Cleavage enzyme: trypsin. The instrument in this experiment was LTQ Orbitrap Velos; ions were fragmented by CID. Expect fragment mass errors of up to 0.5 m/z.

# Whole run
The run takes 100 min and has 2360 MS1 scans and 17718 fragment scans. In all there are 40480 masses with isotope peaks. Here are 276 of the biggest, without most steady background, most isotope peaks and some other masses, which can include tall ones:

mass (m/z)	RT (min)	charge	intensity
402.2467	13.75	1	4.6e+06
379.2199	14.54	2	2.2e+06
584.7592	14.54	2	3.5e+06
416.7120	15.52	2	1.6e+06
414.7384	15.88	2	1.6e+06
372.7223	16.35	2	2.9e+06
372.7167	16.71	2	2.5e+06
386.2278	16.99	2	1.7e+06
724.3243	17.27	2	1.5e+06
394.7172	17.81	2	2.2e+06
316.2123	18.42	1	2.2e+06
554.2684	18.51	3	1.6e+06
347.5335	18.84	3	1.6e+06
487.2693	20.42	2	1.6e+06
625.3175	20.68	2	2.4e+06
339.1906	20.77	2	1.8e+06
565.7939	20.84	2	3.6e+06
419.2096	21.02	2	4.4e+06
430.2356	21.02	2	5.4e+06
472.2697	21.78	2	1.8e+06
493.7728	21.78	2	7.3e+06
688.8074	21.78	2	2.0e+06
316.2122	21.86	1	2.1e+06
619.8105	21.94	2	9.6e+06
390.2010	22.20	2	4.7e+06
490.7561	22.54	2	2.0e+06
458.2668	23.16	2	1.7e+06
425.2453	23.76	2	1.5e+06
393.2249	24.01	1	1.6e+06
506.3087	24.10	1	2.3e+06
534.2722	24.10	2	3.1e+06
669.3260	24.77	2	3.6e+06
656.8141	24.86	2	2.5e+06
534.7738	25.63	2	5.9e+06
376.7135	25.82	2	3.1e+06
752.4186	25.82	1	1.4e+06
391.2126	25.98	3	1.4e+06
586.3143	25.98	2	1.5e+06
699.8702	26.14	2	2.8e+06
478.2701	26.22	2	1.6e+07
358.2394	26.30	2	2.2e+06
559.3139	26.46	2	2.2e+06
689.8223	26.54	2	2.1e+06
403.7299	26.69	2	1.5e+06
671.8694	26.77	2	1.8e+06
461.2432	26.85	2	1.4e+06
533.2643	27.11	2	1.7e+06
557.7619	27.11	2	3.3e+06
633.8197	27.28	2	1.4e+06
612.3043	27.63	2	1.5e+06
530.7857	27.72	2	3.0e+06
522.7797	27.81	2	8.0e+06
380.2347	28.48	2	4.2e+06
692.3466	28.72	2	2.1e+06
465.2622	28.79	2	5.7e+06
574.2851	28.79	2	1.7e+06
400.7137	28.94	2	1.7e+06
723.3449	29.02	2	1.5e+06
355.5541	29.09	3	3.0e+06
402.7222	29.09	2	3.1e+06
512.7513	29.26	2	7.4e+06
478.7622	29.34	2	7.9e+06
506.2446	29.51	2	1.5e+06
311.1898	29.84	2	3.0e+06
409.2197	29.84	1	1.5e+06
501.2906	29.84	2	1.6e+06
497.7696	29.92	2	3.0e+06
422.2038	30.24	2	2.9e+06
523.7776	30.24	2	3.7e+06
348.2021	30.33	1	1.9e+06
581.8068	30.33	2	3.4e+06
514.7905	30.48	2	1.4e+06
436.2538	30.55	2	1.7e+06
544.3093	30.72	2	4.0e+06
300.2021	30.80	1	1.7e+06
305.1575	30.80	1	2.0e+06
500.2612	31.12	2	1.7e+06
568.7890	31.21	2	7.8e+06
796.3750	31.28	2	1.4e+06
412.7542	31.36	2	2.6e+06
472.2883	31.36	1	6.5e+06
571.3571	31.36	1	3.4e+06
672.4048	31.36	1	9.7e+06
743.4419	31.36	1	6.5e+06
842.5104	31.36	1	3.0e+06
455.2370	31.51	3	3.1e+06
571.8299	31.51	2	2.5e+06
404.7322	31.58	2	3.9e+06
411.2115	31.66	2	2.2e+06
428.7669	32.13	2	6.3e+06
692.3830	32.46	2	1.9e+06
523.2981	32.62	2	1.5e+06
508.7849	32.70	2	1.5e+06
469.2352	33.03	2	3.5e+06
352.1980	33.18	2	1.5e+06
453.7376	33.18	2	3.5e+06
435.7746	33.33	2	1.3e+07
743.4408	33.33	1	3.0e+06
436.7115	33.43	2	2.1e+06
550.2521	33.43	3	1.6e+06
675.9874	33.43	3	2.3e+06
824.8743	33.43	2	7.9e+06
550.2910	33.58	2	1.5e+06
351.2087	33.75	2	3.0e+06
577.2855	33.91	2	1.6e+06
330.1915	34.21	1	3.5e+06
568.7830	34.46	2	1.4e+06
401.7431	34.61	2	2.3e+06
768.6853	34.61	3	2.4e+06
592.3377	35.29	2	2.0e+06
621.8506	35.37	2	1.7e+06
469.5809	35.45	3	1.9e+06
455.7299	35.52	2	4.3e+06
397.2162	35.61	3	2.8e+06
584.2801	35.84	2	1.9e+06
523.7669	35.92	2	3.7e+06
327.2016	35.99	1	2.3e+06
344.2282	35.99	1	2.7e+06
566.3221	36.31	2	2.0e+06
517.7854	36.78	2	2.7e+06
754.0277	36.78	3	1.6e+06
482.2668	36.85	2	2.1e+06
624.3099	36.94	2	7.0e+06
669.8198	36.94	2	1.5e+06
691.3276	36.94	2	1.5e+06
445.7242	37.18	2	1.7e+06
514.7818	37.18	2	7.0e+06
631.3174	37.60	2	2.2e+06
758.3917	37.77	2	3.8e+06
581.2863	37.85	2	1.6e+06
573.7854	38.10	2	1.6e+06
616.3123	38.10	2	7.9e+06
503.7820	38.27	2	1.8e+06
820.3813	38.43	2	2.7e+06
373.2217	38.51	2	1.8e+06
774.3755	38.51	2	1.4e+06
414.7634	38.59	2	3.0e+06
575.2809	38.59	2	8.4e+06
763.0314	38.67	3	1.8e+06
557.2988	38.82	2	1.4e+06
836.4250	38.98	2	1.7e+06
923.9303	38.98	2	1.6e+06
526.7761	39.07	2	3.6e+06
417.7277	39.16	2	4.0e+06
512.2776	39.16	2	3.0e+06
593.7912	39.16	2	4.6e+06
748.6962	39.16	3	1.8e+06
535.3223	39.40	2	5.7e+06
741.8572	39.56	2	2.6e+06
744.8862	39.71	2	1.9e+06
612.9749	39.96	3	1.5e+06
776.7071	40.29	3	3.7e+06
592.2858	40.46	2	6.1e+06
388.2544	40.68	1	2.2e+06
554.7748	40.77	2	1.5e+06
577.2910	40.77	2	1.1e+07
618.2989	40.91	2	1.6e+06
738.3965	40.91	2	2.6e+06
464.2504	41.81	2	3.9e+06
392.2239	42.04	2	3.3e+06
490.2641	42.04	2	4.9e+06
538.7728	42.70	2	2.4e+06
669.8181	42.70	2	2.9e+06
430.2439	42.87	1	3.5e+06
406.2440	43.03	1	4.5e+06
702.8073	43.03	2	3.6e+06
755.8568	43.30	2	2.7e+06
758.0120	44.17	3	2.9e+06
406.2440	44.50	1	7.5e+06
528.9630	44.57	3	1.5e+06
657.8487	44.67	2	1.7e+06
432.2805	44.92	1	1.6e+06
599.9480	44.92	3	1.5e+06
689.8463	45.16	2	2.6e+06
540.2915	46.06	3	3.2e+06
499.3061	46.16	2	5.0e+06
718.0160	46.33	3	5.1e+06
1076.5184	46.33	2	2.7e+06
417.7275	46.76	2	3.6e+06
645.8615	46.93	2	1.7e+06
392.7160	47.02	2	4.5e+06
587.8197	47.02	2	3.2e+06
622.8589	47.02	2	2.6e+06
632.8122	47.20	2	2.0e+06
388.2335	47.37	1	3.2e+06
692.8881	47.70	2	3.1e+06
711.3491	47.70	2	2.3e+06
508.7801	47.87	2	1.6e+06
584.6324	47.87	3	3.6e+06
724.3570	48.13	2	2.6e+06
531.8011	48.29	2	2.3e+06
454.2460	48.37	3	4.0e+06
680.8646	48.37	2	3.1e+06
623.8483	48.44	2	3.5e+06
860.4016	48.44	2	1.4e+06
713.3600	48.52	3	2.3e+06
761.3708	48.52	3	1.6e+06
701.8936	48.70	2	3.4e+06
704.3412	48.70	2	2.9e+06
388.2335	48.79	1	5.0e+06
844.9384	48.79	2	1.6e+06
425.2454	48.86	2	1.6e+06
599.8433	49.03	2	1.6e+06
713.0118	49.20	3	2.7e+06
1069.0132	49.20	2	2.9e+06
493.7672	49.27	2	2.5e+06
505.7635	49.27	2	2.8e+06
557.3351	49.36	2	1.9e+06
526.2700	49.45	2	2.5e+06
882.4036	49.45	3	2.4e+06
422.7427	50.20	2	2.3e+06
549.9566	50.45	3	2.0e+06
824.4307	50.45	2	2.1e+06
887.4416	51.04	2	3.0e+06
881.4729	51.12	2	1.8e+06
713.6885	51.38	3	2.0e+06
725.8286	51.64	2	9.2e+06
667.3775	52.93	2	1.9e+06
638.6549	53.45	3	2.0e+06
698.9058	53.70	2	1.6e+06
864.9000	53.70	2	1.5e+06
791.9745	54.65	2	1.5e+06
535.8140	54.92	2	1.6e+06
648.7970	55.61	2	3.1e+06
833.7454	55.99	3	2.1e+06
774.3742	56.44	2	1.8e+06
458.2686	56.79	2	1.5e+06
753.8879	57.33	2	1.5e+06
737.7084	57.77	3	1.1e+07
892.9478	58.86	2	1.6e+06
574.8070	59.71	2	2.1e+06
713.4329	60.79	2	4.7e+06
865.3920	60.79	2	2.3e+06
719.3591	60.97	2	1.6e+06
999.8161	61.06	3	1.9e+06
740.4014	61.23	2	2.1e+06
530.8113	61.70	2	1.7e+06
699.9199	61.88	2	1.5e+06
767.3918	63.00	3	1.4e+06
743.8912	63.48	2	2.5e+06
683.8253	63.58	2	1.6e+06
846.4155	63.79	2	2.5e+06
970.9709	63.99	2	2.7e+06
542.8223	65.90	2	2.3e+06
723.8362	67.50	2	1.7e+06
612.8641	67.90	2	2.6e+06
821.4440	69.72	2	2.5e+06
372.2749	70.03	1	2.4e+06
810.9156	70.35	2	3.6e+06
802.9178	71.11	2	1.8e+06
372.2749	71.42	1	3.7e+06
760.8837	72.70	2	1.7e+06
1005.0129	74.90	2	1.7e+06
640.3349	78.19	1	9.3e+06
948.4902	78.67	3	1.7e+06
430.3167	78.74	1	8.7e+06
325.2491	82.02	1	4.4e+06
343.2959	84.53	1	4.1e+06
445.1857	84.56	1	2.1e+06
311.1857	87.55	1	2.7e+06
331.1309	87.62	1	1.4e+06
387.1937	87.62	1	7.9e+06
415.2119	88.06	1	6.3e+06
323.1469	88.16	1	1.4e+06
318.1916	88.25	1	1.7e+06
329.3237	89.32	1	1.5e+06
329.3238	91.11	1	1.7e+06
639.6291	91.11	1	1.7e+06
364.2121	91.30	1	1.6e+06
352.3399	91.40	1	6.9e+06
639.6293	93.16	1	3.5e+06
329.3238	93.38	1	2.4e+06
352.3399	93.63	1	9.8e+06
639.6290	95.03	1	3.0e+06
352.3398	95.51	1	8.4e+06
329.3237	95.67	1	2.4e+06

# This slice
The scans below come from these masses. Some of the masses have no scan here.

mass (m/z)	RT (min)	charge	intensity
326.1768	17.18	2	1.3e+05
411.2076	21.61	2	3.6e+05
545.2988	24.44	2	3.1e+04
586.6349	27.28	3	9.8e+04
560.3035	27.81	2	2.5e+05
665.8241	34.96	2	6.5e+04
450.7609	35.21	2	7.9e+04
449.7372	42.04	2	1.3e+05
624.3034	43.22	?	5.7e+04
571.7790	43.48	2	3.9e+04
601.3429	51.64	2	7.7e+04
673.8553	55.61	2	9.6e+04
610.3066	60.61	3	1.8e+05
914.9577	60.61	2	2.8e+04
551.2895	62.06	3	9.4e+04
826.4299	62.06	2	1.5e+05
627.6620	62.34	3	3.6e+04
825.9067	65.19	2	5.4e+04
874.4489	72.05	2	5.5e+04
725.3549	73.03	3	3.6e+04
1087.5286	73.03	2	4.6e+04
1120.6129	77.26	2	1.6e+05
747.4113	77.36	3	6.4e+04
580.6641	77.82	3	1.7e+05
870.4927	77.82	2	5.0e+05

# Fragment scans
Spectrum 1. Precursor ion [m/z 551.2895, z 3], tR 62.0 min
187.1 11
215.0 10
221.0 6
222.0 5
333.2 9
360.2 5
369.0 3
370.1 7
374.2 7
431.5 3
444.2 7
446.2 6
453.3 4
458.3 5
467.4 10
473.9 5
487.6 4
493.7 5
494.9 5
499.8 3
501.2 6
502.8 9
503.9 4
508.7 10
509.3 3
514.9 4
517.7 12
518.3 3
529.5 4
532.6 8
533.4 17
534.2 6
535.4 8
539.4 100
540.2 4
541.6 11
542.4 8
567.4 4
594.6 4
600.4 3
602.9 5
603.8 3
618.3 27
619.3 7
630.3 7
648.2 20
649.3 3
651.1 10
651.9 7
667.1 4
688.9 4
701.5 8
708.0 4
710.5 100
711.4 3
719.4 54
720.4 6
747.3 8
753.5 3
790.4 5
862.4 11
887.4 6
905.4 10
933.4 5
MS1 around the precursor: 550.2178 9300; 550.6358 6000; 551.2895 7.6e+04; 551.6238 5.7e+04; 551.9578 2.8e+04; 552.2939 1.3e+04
Fragment assignments: y3 333.2 | y4 446.2 | y6 618.3 | y8 790.4 | y9 905.4 | y9²⁺ 453.3 | y10²⁺ 502.8 | b2 215.0 | b5 501.2 | b6 648.2 | b7 747.3 | b8 862.4 | b9 933.4 | b9²⁺ 467.4 | b10²⁺ 517.7 | y14-H2O²⁺ 710.5 | b10-H2O²⁺ 508.7 | a2 187.1 | y14²⁺ or y7 719.4 | y6 isotope 619.3 | b6 isotope 649.3
Candidate sequences:
- TLSQAFVDATATIGEK: confident, 99%

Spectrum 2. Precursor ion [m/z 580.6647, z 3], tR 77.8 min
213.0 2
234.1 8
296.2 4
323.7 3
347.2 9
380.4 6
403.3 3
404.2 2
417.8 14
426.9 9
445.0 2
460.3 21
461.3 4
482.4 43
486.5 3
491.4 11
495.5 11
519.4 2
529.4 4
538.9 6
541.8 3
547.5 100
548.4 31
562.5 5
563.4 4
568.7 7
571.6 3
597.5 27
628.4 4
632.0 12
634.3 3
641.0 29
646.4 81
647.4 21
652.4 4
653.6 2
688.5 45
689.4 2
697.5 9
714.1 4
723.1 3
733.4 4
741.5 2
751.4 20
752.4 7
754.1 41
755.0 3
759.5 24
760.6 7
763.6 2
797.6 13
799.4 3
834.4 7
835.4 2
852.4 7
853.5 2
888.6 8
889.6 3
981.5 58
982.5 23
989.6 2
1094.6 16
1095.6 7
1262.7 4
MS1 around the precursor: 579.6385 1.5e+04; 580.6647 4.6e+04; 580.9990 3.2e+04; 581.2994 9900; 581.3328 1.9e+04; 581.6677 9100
Fragment assignments: y2 234.1 | y3 347.2 | y4 460.3 | y5 547.5 | y6 646.4 | y6²⁺ 323.7 | y7 759.5 | y7²⁺ 380.4 | y8 888.6 | y9 989.6 | y9²⁺ 495.5 | y14²⁺ 723.1 | b3 296.2 | b7 652.4 | b8 751.4 | b9 852.4 | b9²⁺ 426.9 | b10 981.5 | b10²⁺ 491.4 | b11 1094.6 | b12²⁺ 597.5 | b13²⁺ 641.0 | b14²⁺ 697.5 | b15²⁺ 754.1 | b16²⁺ 797.6 | y5-H2O 529.4 | y6-H2O 628.4 | y7-H2O 741.5 | b7-H2O 634.3 | b8-H2O 733.4 | b9-H2O 834.4 | b9-H2O²⁺ 417.8 | b10-H2O²⁺ 482.4 | b11-H2O²⁺ 538.9 | b13-H2O 1262.7 | b13-H2O²⁺ 632.0 | b14-H2O²⁺ 688.5 | y4 isotope 461.3 | y5 isotope 548.4 | y6 isotope 647.4 | b8 isotope 752.4 | y7 isotope 760.6 | b9-H2O isotope 835.4 | b9 isotope 853.5 | y8 isotope 889.6 | b10 isotope 982.5 | b11 isotope 1095.6
Candidate sequences:
- VPVPDGSVTELVSILSK: confident, 99%

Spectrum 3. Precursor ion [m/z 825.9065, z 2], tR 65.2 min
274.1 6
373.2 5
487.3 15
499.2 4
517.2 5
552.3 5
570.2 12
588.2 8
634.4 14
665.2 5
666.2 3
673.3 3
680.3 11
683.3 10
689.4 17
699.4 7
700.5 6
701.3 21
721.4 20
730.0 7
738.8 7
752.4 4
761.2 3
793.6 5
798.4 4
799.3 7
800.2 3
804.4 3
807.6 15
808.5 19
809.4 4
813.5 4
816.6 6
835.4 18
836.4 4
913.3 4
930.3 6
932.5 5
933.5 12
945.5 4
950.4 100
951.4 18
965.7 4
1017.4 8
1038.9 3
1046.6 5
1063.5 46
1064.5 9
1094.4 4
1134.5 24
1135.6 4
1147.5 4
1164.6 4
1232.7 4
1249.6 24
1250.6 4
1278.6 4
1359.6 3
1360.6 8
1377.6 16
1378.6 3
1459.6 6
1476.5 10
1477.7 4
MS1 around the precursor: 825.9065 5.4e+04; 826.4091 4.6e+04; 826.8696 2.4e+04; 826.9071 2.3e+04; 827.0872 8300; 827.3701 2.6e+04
Fragment assignments: y3 373.2 | y4 487.3 | y5 634.4 | y6 721.4 | y7 835.4 | y8 950.4 | y9 1063.5 | y10 1134.5 | y11 1249.6 | y12²⁺ 689.4 | b5 517.2 | b6 588.2 | b7 701.3 | b9 930.3 | b10 1017.4 | b11 1164.6 | b12 1278.6 | y8-H2O 932.5 | y8-NH3 933.5 | y9-NH3 1046.6 | y12-H2O²⁺ 680.3 | b5-H2O 499.2 | b6-H2O 570.2 | b7-H2O 683.3 | b8-H2O 798.4 | b8-NH3 799.3 | b9-NH3 913.3 | b11-NH3 1147.5 | a7 673.3 | b13-NH3 or y12-NH3 1360.6 | b13 or y12 1377.6 | b14 or y13 1476.5 | b8-NH3 isotope 800.2 | y7 isotope 836.4 | y8 isotope 951.4 | y9 isotope 1064.5 | y10 isotope 1135.6 | y11 isotope 1250.6
Candidate sequences:
- SSVQDAIDNSFNVVR: confident, 99%

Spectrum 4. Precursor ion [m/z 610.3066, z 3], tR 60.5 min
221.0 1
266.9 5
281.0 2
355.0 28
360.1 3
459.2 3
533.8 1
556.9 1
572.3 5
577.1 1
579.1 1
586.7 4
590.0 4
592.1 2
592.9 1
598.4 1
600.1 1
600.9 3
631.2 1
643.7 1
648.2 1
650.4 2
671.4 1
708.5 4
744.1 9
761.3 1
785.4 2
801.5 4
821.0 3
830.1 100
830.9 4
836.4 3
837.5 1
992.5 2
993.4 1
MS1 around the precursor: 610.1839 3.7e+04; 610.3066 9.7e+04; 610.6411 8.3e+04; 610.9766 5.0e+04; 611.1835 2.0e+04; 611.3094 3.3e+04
Fragment assignments: y13²⁺ 708.5 | y14²⁺ 744.1 | y15²⁺ 801.5 | y16²⁺ 830.1 | y16-H2O²⁺ 821.0
Candidate sequences:
- AVGDAEDLSHALAFTSPK: confident, 99%

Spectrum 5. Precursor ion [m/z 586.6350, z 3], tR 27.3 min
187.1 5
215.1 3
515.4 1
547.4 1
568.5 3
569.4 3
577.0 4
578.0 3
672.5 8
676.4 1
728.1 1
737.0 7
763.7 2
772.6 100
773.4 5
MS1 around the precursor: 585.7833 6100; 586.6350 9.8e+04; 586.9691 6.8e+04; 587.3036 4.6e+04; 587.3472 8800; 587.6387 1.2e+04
Fragment assignments: y5 547.4 | y6 676.4 | y13²⁺ 672.5 | y14²⁺ 737.0 | y15²⁺ 772.6 | b2 215.1 | a2 187.1
Candidate sequences:
- TIAEGKPANAEEASELK: probable, 90%

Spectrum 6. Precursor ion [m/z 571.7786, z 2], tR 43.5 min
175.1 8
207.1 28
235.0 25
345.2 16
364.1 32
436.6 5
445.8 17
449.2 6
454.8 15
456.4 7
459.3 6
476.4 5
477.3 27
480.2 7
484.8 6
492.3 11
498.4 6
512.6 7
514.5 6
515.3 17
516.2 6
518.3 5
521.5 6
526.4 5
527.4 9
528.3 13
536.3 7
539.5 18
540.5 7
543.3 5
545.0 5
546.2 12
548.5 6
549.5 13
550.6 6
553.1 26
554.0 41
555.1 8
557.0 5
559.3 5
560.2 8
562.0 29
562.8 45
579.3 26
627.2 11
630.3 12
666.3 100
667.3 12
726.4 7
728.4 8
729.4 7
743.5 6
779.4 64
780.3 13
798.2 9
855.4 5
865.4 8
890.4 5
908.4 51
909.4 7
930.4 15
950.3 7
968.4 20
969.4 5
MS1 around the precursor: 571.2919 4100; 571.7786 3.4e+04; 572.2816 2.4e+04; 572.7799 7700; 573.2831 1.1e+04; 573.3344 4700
Fragment assignments: y1 175.1 | y3 345.2 | y4 492.3 | y5 579.3 | y6 666.3 | y7 779.4 | y8 908.4 | y8²⁺ 454.8 | y9²⁺ 528.3 | b2 235.0 | b3 364.1 | b4 477.3 | b7 798.2 | b8 855.4 | b9 968.4 | y8-H2O 890.4 | y8-H2O²⁺ 445.8 | b4-H2O 459.3 | b5-H2O 546.2 | a2 207.1 | a4 449.2 | p-H2O²⁺ 562.8 | y6 isotope 667.3 | y8 isotope 909.4 | b9 isotope 969.4
Candidate sequences:
- SFELSSM[Oxidation]GIR: confident, 99%

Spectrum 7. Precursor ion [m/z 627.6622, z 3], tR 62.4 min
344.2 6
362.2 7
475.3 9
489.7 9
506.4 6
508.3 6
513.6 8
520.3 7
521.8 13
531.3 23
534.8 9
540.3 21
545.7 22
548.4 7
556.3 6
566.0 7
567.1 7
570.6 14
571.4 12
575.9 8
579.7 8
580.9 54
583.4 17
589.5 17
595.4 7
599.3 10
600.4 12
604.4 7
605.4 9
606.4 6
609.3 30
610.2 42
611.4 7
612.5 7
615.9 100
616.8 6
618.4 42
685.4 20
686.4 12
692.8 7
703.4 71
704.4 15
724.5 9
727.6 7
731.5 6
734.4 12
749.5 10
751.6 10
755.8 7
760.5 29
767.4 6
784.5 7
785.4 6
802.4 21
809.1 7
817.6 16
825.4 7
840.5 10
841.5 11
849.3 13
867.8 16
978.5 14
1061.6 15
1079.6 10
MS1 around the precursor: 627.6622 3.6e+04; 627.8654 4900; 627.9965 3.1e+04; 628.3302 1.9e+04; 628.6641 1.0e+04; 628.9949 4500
Fragment assignments: y3 362.2 | y4 475.3 | y6 703.4 | y7 802.4 | b7 734.4 | b8 849.3 | b9 978.5 | b9²⁺ 489.7 | b10 1079.6 | b10²⁺ 540.3 | b14²⁺ 760.5 | b15²⁺ 817.6 | b16²⁺ 867.8 | y3-H2O 344.2 | y6-H2O 685.4 | y7-H2O 784.5 | b10-H2O 1061.6 | b10-H2O²⁺ 531.3 | b11-H2O²⁺ 580.9 | b14-H2O²⁺ 751.6 | y5 or y16³⁺ 589.5 | y6 isotope 704.4
Candidate sequences:
- DIHIAALDETVNNLNTK: confident, 99%

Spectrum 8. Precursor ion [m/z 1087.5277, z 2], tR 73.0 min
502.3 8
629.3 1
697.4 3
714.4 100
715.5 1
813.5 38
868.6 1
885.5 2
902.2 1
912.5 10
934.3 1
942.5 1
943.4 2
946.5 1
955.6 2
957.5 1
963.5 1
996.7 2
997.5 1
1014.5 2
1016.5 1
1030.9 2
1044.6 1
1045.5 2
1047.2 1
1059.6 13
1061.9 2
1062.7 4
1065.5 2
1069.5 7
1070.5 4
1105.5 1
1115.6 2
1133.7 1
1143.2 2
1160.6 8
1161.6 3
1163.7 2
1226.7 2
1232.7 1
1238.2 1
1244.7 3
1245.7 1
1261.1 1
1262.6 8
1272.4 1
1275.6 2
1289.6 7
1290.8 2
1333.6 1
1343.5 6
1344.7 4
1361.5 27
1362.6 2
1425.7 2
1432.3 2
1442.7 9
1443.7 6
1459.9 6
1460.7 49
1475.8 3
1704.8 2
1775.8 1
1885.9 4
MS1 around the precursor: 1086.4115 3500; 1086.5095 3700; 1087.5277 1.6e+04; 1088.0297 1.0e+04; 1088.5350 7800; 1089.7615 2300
Fragment assignments: y5 502.3 | y7 714.4 | y8 813.5 | y9 912.5 | y10 1059.6 | y11 1160.6 | y12 1289.6 | y13 1475.8 | b8 885.5 | b11 1262.6 | b12 1361.5 | b13 1460.7 | b17 1885.9 | y7-NH3 697.4 | b11-H2O 1244.7 | b12-H2O 1343.5 | b13-H2O 1442.7 | y7 isotope 715.5 | y11 isotope 1161.6 | b11-H2O isotope 1245.7 | y12 isotope 1290.8 | b12 isotope 1362.6
Candidate sequences:
- VEAVANDWETFVVPDNVGGR: confident, 99%

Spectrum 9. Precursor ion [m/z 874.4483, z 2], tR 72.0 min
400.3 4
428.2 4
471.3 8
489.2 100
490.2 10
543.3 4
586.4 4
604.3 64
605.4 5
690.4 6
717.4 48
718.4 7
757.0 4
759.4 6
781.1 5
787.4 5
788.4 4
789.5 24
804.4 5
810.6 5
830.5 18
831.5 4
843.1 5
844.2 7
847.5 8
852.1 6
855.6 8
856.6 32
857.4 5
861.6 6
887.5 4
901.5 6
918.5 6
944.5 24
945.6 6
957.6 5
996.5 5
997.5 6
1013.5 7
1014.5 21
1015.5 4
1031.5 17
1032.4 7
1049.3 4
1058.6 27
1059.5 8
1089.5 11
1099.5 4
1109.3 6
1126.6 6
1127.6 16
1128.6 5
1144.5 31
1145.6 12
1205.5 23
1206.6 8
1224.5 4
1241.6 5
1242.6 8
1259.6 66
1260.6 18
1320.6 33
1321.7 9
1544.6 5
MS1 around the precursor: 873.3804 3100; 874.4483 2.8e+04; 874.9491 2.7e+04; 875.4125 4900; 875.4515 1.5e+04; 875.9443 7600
Fragment assignments: y5 489.2 | y6 604.3 | y7 717.4 | y8 830.5 | y9 944.5 | y10 1058.6 | y11 1205.5 | y12 1320.6 | y15²⁺ 789.5 | b5 428.2 | b6 543.3 | b7 690.4 | b8 804.4 | b9 918.5 | b10 1031.5 | b11 1144.5 | b12 1259.6 | b15 1544.6 | y5-H2O 471.3 | y6-H2O 586.4 | b8-NH3 787.4 | b9-NH3 901.5 | b10-H2O 1013.5 | b10-NH3 1014.5 | b11-H2O 1126.6 | b11-NH3 1127.6 | b12-H2O 1241.6 | b12-NH3 1242.6 | a5 400.3 | y5 isotope 490.2 | y6 isotope 605.4 | y7 isotope 718.4 | y8 isotope 831.5 | y9 isotope 945.6 | b10-NH3 isotope 1015.5 | b10 isotope 1032.4 | y10 isotope 1059.5 | b11-NH3 isotope 1128.6 | b11 isotope 1145.6 | y11 isotope 1206.6 | b12 isotope 1260.6 | y12 isotope 1321.7
Candidate sequences:
- GISGLDFNNIIDPSTGK: confident, 99%

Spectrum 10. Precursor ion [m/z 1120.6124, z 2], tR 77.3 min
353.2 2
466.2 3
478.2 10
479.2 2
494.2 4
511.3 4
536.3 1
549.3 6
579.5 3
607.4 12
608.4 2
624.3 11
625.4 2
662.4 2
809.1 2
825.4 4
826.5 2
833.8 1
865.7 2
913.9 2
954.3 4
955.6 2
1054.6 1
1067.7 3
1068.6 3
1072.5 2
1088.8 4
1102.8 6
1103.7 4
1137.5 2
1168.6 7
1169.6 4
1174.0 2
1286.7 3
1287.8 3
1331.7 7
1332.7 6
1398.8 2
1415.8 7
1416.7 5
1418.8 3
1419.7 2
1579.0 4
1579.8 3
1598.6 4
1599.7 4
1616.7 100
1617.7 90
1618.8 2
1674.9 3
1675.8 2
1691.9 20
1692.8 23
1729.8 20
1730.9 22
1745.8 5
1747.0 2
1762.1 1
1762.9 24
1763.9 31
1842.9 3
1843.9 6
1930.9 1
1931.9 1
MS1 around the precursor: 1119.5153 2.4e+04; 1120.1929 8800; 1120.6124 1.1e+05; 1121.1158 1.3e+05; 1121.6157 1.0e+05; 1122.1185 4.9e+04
Fragment assignments: y4 478.2 | y5 549.3 | y6 662.4 | y7 825.4 | y8 954.3 | y9 1067.7 | y10 1168.6 | y11 1331.7 | y12 1418.8 | y14 1616.7 | y14²⁺ 809.1 | y15 1729.8 | b5 511.3 | b6 624.3 | b10 1072.5 | b12 1286.7 | b13 1415.8 | b14 1579.0 | b15 1691.9 | b16 1762.9 | b5-NH3 494.2 | b6-NH3 607.4 | b10-H2O 1054.6 | b15-NH3 1674.9 | b16-NH3 1745.8 | y4 isotope 479.2 | b6-NH3 isotope 608.4 | b6 isotope 625.4 | y7 isotope 826.5 | y9 isotope 1068.6 | y10 isotope 1169.6 | b12 isotope 1287.8 | y11 isotope 1332.7 | b13 isotope 1416.7 | y12 isotope 1419.7 | b14 isotope 1579.8 | y14 isotope 1617.7 | b15-NH3 isotope 1675.8 | b15 isotope 1692.8 | y15 isotope 1730.9 | b16-NH3 isotope 1747.0 | b16 isotope 1763.9
Candidate sequences:
- ANVLLLPTSYTLEYLAPAYK: confident, 99%

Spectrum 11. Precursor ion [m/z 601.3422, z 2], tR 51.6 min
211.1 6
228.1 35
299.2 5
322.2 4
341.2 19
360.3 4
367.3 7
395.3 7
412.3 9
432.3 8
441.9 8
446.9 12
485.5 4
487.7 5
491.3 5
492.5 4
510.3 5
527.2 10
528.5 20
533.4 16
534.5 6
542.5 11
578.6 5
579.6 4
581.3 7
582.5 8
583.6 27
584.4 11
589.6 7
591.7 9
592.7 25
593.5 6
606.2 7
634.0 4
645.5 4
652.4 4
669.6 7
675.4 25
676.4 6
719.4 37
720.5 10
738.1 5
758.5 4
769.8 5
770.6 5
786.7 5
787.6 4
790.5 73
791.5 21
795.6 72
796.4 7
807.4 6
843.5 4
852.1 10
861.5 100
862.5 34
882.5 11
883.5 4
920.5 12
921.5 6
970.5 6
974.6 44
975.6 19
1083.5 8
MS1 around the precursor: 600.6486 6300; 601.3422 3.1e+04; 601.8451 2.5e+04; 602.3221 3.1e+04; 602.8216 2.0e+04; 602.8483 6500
Fragment assignments: y4 432.3 | y5 533.4 | y7 675.4 | y8 790.5 | y9 861.5 | y10 974.6 | b2 228.1 | b3 341.2 | b4 412.3 | b5 527.2 | b8 770.6 | b2-NH3 211.1 | b4-NH3 395.3 | b5-NH3 510.3 | b6-NH3 581.3 | b7-NH3 652.4 | p-H2O²⁺ 592.7 | y5 isotope 534.5 | y7 isotope 676.4 | y8 isotope 791.5 | y9 isotope 862.5 | y10 isotope 975.6
Candidate sequences:
- LNIADAATTIAK: confident, 99%

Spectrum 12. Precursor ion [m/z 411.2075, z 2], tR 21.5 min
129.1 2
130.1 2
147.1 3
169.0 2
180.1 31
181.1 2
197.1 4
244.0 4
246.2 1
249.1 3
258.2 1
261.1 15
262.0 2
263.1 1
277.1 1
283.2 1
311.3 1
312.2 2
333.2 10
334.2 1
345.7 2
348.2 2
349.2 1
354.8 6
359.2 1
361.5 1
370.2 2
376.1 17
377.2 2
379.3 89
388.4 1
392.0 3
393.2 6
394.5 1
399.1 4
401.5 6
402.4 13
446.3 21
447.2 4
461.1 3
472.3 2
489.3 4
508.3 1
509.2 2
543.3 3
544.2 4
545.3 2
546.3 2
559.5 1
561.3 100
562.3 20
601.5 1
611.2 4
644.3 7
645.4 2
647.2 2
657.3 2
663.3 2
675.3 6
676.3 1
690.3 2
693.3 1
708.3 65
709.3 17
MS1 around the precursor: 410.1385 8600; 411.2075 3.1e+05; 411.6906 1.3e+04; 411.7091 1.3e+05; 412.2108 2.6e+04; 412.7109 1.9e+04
Fragment assignments: y1 147.1 | y3 333.2 | y4 446.3 | y5 561.3 | y6 708.3 | y6²⁺ 354.8 | b2 261.1 | b3 376.1 | b4 489.3 | b6 675.3 | y5-H2O 543.3 | y5-NH3 544.2 | p-H2O²⁺ 402.4 | b3 isotope 377.2 | y4 isotope 447.2 | y5 isotope 562.3 | b6 isotope 676.3 | y6 isotope 709.3
Candidate sequences:
- IM[Oxidation]DLGEK: probable, 95%

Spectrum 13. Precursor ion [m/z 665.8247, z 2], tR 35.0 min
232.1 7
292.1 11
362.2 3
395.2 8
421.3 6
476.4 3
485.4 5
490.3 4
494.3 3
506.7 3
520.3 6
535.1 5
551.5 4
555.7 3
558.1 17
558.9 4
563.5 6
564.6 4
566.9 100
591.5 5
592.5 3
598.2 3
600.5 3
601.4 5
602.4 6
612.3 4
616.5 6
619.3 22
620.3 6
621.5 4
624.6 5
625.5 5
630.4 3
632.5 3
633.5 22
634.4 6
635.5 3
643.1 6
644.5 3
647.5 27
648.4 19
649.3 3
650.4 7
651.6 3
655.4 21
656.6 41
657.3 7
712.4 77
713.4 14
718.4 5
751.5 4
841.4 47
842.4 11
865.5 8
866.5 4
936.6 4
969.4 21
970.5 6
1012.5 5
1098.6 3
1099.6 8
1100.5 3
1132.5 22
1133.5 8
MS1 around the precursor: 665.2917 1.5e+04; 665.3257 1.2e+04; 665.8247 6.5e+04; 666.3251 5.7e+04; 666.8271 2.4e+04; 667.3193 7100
Fragment assignments: y2 232.1 | y3 395.2 | y4 558.1 | y5 655.4 | y6 712.4 | y7 841.4 | y7²⁺ 421.3 | y8 969.4 | y9 1132.5 | y9²⁺ 566.9 | b3 362.2 | b4 490.3 | b5 619.3 | b8 936.6 | b9 1099.6 | b5-NH3 602.4 | p-H2O²⁺ 656.6 | b5 isotope 620.3 | y6 isotope 713.4 | y7 isotope 842.4 | y8 isotope 970.5 | b9 isotope 1100.5 | y9 isotope 1133.5
Candidate sequences:
- VVYQEGPYYGR: confident, 99%

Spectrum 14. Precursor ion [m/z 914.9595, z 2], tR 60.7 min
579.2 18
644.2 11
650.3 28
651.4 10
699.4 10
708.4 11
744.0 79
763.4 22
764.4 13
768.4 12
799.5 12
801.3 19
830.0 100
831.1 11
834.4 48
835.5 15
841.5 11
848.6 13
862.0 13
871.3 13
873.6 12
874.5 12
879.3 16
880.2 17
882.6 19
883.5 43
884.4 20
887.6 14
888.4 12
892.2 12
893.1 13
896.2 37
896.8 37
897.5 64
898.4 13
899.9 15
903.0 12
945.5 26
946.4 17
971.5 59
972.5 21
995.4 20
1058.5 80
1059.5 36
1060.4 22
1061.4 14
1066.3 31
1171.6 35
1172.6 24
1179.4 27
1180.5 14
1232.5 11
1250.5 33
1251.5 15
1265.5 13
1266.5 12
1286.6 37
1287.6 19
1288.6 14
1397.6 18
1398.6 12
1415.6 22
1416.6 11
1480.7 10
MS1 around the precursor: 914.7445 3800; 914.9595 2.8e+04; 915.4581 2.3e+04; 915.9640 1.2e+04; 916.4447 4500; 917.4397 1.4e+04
Same neutral mass as scan 4, in a different charge state and at about the same time. The peaks in common include scan 4's y13²⁺, y14²⁺, y15²⁺ and y16²⁺.
Fragment assignments: y5 579.2 | y6 650.3 | y7 763.4 | y8 834.4 | y9 971.5 | y10 1058.5 | y11 1171.6 | y12 1286.6 | y13 1415.6 | y13²⁺ 708.4 | y14²⁺ 744.0 | y15²⁺ 801.3 | y16²⁺ 830.0 | y17²⁺ 879.3 | b10 995.4 | b11 1066.3 | b13 1250.5 | b14 1397.6 | b13-H2O 1232.5 | b15-H2O 1480.7 | b14²⁺ or y13-H2O²⁺ 699.4 | y6 isotope 651.4 | y7 isotope 764.4 | y8 isotope 835.5 | y9 isotope 972.5 | y10 isotope 1059.5 | y11 isotope 1172.6 | b13 isotope 1251.5 | y12 isotope 1287.6 | y13 isotope 1416.6
Candidate sequences:
- AVGDAEDLSHALAFTSPK: confident, 99%

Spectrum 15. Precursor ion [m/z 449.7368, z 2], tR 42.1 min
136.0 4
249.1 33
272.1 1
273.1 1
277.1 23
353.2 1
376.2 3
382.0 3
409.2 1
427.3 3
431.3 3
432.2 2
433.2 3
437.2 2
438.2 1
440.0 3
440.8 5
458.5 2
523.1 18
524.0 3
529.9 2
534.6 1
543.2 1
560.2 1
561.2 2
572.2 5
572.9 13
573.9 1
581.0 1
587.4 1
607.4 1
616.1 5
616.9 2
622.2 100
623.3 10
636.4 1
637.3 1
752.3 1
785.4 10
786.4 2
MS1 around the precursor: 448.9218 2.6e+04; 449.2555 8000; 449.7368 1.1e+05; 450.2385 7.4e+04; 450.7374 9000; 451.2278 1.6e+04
Fragment assignments: y3 409.2 | y4 523.1 | y5 622.2 | y6 785.4 | b2 277.1 | b3 376.2 | a2 249.1 | p-H2O²⁺ 440.8 | Y immonium 136.0 | y4 isotope 524.0 | y5 isotope 623.3 | y6 isotope 786.4
Candidate sequences:
- LYVNFDK: probable, 90%

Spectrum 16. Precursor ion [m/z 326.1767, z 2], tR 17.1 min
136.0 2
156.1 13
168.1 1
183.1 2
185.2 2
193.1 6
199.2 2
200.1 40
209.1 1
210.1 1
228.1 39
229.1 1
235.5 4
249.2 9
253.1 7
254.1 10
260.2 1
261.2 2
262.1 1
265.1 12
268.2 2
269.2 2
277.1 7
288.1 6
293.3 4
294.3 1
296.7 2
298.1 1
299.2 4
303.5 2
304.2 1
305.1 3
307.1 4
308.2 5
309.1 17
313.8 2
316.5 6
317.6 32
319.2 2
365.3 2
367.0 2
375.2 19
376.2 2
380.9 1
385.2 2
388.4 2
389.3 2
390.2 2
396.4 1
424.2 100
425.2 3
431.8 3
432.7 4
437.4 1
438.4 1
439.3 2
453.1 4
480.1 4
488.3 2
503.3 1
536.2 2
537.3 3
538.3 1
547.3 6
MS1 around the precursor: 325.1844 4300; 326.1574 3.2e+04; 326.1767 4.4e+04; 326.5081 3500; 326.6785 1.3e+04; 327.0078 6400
Fragment assignments: none made
Candidate sequences: unknown

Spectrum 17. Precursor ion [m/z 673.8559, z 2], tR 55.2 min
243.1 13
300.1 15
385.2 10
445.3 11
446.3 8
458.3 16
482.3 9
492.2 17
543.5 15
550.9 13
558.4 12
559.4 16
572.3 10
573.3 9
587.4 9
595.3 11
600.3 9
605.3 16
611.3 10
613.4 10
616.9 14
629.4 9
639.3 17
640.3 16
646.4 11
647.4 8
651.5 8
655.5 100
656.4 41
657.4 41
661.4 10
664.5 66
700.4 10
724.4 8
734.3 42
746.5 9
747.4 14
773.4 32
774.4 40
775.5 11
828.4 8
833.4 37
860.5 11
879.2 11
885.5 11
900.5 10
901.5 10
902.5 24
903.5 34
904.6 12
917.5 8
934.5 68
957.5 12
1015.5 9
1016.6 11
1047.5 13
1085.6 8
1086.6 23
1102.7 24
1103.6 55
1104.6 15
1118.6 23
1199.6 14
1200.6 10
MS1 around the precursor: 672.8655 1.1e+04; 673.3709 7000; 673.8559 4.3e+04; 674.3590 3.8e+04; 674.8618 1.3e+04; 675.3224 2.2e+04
Fragment assignments: y8²⁺ 445.3 | y11²⁺ 616.9 | b2 243.1 | b4 458.3 | b5 572.3 | b8 903.5 | b9 1016.6 | b10 1103.6 | b8-H2O 885.5 | b10-H2O 1085.6 | b10-NH3 or y10-H2O 1086.6 | p-H2O²⁺ 664.5 | b8 isotope 904.6
Candidate sequences:
- NQSQNAIFISPK: likely, 80%

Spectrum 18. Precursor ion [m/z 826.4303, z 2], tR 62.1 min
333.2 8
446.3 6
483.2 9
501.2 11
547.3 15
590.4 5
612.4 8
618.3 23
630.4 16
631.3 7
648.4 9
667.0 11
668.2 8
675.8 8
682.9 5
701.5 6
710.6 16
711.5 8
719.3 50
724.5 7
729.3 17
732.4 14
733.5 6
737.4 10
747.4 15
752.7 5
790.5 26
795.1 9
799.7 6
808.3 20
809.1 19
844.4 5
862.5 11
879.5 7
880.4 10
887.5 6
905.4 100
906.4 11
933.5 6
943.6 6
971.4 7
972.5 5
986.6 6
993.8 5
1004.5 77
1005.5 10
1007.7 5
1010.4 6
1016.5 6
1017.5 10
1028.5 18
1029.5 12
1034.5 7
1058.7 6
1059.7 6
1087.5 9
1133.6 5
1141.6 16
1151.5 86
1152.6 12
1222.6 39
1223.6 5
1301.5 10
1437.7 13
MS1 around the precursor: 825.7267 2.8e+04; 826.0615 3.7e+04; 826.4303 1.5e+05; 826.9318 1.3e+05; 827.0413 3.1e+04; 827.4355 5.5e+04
Same neutral mass as scan 1, at another charge and at about the same time. Recurring here: scan 1's b7, b8, b9, y3, y4, y6, y8 and y9.
Fragment assignments: y3 333.2 | y4 446.3 | y5 547.3 | y6 618.3 | y7 719.3 | y8 790.5 | y9 905.4 | y10 1004.5 | y11 1151.5 | y12 1222.6 | y13²⁺ 675.8 | y14 1437.7 | b5 501.2 | b6 648.4 | b7 747.4 | b8 862.5 | b9 933.5 | b10 1034.5 | y7-H2O 701.5 | y9-H2O 887.5 | y10-H2O 986.6 | y11-H2O 1133.6 | y13-H2O²⁺ 667.0 | y14-H2O²⁺ 710.6 | b5-H2O 483.2 | b6-H2O 630.4 | b7-H2O 729.3 | b8-H2O 844.4 | b10-H2O 1016.5 | b10-NH3 1017.5 | b11-H2O 1087.5 | y9 isotope 906.4 | y10 isotope 1005.5 | y11 isotope 1152.6 | y12 isotope 1223.6
Candidate sequences:
- TLSQAFVDATATIGEK: confident, 99%

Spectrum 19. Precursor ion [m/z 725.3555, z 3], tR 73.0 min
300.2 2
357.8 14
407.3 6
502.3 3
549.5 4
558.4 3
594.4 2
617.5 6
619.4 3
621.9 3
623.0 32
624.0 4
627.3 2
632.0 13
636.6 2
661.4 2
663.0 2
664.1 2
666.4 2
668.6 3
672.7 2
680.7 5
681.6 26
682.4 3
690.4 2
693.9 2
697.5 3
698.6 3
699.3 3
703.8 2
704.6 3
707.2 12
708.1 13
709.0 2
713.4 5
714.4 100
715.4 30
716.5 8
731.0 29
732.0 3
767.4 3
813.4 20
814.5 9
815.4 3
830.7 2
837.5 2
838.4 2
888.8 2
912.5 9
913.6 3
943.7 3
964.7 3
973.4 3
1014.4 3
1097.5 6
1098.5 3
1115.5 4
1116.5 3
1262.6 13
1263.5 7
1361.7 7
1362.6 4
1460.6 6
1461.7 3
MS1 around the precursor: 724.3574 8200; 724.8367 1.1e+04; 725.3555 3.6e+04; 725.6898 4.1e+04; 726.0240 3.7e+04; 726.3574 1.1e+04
Same neutral mass as scan 8, at another charge and at about the same time. Recurring here: that scan's b11, b12, y5, y7, y8 and y9.
Fragment assignments: y5 502.3 | y7 714.4 | y7²⁺ 357.8 | y8 813.4 | y8²⁺ 407.3 | y9 912.5 | b3 300.2 | b7 699.3 | b9 1014.4 | b10 1115.5 | b10²⁺ 558.4 | b11 1262.6 | b11²⁺ 632.0 | b12 1361.7 | b12²⁺ 681.6 | b13²⁺ 731.0 | b10-H2O 1097.5 | b11-H2O²⁺ 623.0 | y7 isotope 715.4 | y8 isotope 814.5 | y9 isotope 913.6 | b10-H2O isotope 1098.5 | b10 isotope 1116.5 | b11 isotope 1263.5 | b12 isotope 1362.6
Candidate sequences:
- VEAVANDWETFVVPDNVGGR: confident, 99%

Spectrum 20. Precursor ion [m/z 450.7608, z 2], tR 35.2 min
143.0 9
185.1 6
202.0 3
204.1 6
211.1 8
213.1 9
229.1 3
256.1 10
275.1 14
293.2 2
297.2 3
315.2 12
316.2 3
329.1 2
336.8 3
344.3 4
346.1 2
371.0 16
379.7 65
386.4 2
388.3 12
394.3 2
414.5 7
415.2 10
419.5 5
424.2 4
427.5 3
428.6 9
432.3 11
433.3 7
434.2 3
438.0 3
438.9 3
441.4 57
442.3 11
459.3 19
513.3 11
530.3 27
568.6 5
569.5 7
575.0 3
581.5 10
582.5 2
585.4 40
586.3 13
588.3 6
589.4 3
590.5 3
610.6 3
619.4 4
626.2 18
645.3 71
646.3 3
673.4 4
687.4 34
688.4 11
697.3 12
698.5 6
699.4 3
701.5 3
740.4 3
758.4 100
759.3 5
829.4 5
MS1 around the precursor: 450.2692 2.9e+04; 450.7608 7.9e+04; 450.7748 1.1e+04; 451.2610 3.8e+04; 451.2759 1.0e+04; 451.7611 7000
Fragment assignments: y2 275.1 | y3 346.1 | y4 459.3 | y5 530.3 | y6 645.3 | y7 758.4 | y7²⁺ 379.7 | y8 829.4 | y8²⁺ 415.2 | b2 143.0 | b3 256.1 | b7 626.2 | y3-NH3 329.1 | y5-NH3 513.3 | y7-H2O 740.4 | b5-H2O 424.2 | p-H2O²⁺ 441.4 | y6 isotope 646.3 | y7 isotope 759.3
Candidate sequences:
- AALDALAQK: confident, 99%

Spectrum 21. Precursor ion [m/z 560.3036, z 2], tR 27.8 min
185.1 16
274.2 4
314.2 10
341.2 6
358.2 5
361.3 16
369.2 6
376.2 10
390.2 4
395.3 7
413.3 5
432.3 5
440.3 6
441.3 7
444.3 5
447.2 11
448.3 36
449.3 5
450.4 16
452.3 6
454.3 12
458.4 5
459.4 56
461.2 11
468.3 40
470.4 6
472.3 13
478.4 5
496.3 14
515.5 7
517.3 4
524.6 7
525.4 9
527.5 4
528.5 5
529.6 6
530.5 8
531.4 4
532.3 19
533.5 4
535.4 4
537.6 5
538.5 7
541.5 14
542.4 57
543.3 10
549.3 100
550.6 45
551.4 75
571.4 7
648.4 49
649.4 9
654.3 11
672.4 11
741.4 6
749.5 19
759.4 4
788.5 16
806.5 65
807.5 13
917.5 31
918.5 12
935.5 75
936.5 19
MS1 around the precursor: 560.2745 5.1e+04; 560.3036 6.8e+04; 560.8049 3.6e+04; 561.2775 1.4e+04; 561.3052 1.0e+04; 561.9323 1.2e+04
Fragment assignments: y2 274.2 | y3 361.3 | y4 448.3 | y5 549.3 | y6 648.4 | y7 749.5 | y8 806.5 | y9 935.5 | y9²⁺ 468.3 | b2 185.1 | b3 314.2 | b5 472.3 | b6 571.4 | b7 672.4 | b8 759.4 | y5-NH3 532.3 | y8-H2O 788.5 | b5-H2O 454.3 | b7-H2O 654.3 | b8-H2O 741.4 | a5 444.3 | p-H2O²⁺ 551.4 | y4 isotope 449.3 | y5-NH3 isotope 533.5 | y6 isotope 649.4 | y8 isotope 807.5 | y9 isotope 936.5
Candidate sequences:
- AIEGTVTSSVR: confident, 99%

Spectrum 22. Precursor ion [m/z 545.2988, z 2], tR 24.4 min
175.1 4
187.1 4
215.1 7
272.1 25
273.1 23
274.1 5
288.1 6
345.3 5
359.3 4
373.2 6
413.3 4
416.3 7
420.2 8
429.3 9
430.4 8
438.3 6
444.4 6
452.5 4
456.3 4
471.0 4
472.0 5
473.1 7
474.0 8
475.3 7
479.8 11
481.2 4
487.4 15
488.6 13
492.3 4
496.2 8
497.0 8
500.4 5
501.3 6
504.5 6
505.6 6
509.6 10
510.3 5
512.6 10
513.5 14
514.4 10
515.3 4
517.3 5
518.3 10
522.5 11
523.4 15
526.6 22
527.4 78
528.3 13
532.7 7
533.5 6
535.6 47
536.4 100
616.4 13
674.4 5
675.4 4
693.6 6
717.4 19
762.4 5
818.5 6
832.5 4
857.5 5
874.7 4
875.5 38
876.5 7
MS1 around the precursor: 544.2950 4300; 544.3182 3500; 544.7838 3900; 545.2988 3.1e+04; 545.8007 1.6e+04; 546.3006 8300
Fragment assignments: y1 175.1 | y2 288.1 | y3 416.3 | y4 487.4 | y5 616.4 | y6 717.4 | y6²⁺ 359.3 | y7 818.5 | y8 875.5 | y8²⁺ 438.3 | b3 272.1 | b4 373.2 | b7 674.4 | y8-H2O 857.5 | y8-H2O²⁺ 429.3 | y9-H2O²⁺ 479.8 | b5-H2O 456.3 | a2 187.1 | a4 345.3 | p-H2O²⁺ 536.4 | y8 isotope 876.5
Candidate sequences:
- LTGTTEAQLR: confident, 99%

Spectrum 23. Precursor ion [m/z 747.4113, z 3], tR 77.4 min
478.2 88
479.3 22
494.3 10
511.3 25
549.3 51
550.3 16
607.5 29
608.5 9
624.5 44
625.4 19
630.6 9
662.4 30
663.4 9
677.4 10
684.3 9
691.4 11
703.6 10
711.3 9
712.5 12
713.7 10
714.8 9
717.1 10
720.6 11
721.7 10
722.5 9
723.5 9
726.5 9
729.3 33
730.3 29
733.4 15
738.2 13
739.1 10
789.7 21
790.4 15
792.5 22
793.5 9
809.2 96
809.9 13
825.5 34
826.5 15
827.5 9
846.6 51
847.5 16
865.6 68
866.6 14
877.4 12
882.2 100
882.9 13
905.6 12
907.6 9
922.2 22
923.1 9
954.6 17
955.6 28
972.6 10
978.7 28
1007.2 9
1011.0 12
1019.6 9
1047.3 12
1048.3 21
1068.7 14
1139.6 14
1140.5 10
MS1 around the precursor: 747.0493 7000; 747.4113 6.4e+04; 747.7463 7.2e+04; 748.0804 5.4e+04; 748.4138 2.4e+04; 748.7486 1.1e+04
The same neutral mass as scan 10, at another charge and at about the same time. Shared peaks include that scan's b5, b6, y4, y5, y6, y7, y8 and y14²⁺.
Fragment assignments: y4 478.2 | y5 549.3 | y6 662.4 | y7 825.5 | y8 954.6 | y14²⁺ 809.2 | y15²⁺ 865.6 | y16²⁺ 922.2 | y17²⁺ 978.7 | b5 511.3 | b6 624.5 | b15²⁺ 846.6 | b16²⁺ 882.2 | b5-NH3 494.3 | y4 isotope 479.3 | y5 isotope 550.3 | b6 isotope 625.4 | y6 isotope 663.4 | y7 isotope 826.5
Candidate sequences:
- ANVLLLPTSYTLEYLAPAYK: confident, 99%

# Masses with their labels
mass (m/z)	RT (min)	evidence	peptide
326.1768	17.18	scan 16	no label
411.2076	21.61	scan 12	IM[Oxidation]DLGEK
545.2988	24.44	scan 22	LTGTTEAQLR
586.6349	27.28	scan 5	TIAEGKPANAEEASELK
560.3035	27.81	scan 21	AIEGTVTSSVR
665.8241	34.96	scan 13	VVYQEGPYYGR
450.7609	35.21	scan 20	AALDALAQK
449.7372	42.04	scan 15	LYVNFDK
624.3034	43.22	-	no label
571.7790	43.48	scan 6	SFELSSM[Oxidation]GIR
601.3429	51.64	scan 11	LNIADAATTIAK
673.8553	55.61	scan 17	NQSQNAIFISPK (uncertain)
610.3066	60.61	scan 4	AVGDAEDLSHALAFTSPK
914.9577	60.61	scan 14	AVGDAEDLSHALAFTSPK
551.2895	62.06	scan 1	TLSQAFVDATATIGEK
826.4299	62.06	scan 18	TLSQAFVDATATIGEK
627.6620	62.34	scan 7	DIHIAALDETVNNLNTK
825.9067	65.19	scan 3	SSVQDAIDNSFNVVR
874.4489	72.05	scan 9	GISGLDFNNIIDPSTGK
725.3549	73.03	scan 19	VEAVANDWETFVVPDNVGGR
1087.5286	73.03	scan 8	VEAVANDWETFVVPDNVGGR
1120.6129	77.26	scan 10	ANVLLLPTSYTLEYLAPAYK
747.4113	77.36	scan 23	ANVLLLPTSYTLEYLAPAYK
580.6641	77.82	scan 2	VPVPDGSVTELVSILSK
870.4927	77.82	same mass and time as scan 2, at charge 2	VPVPDGSVTELVSILSK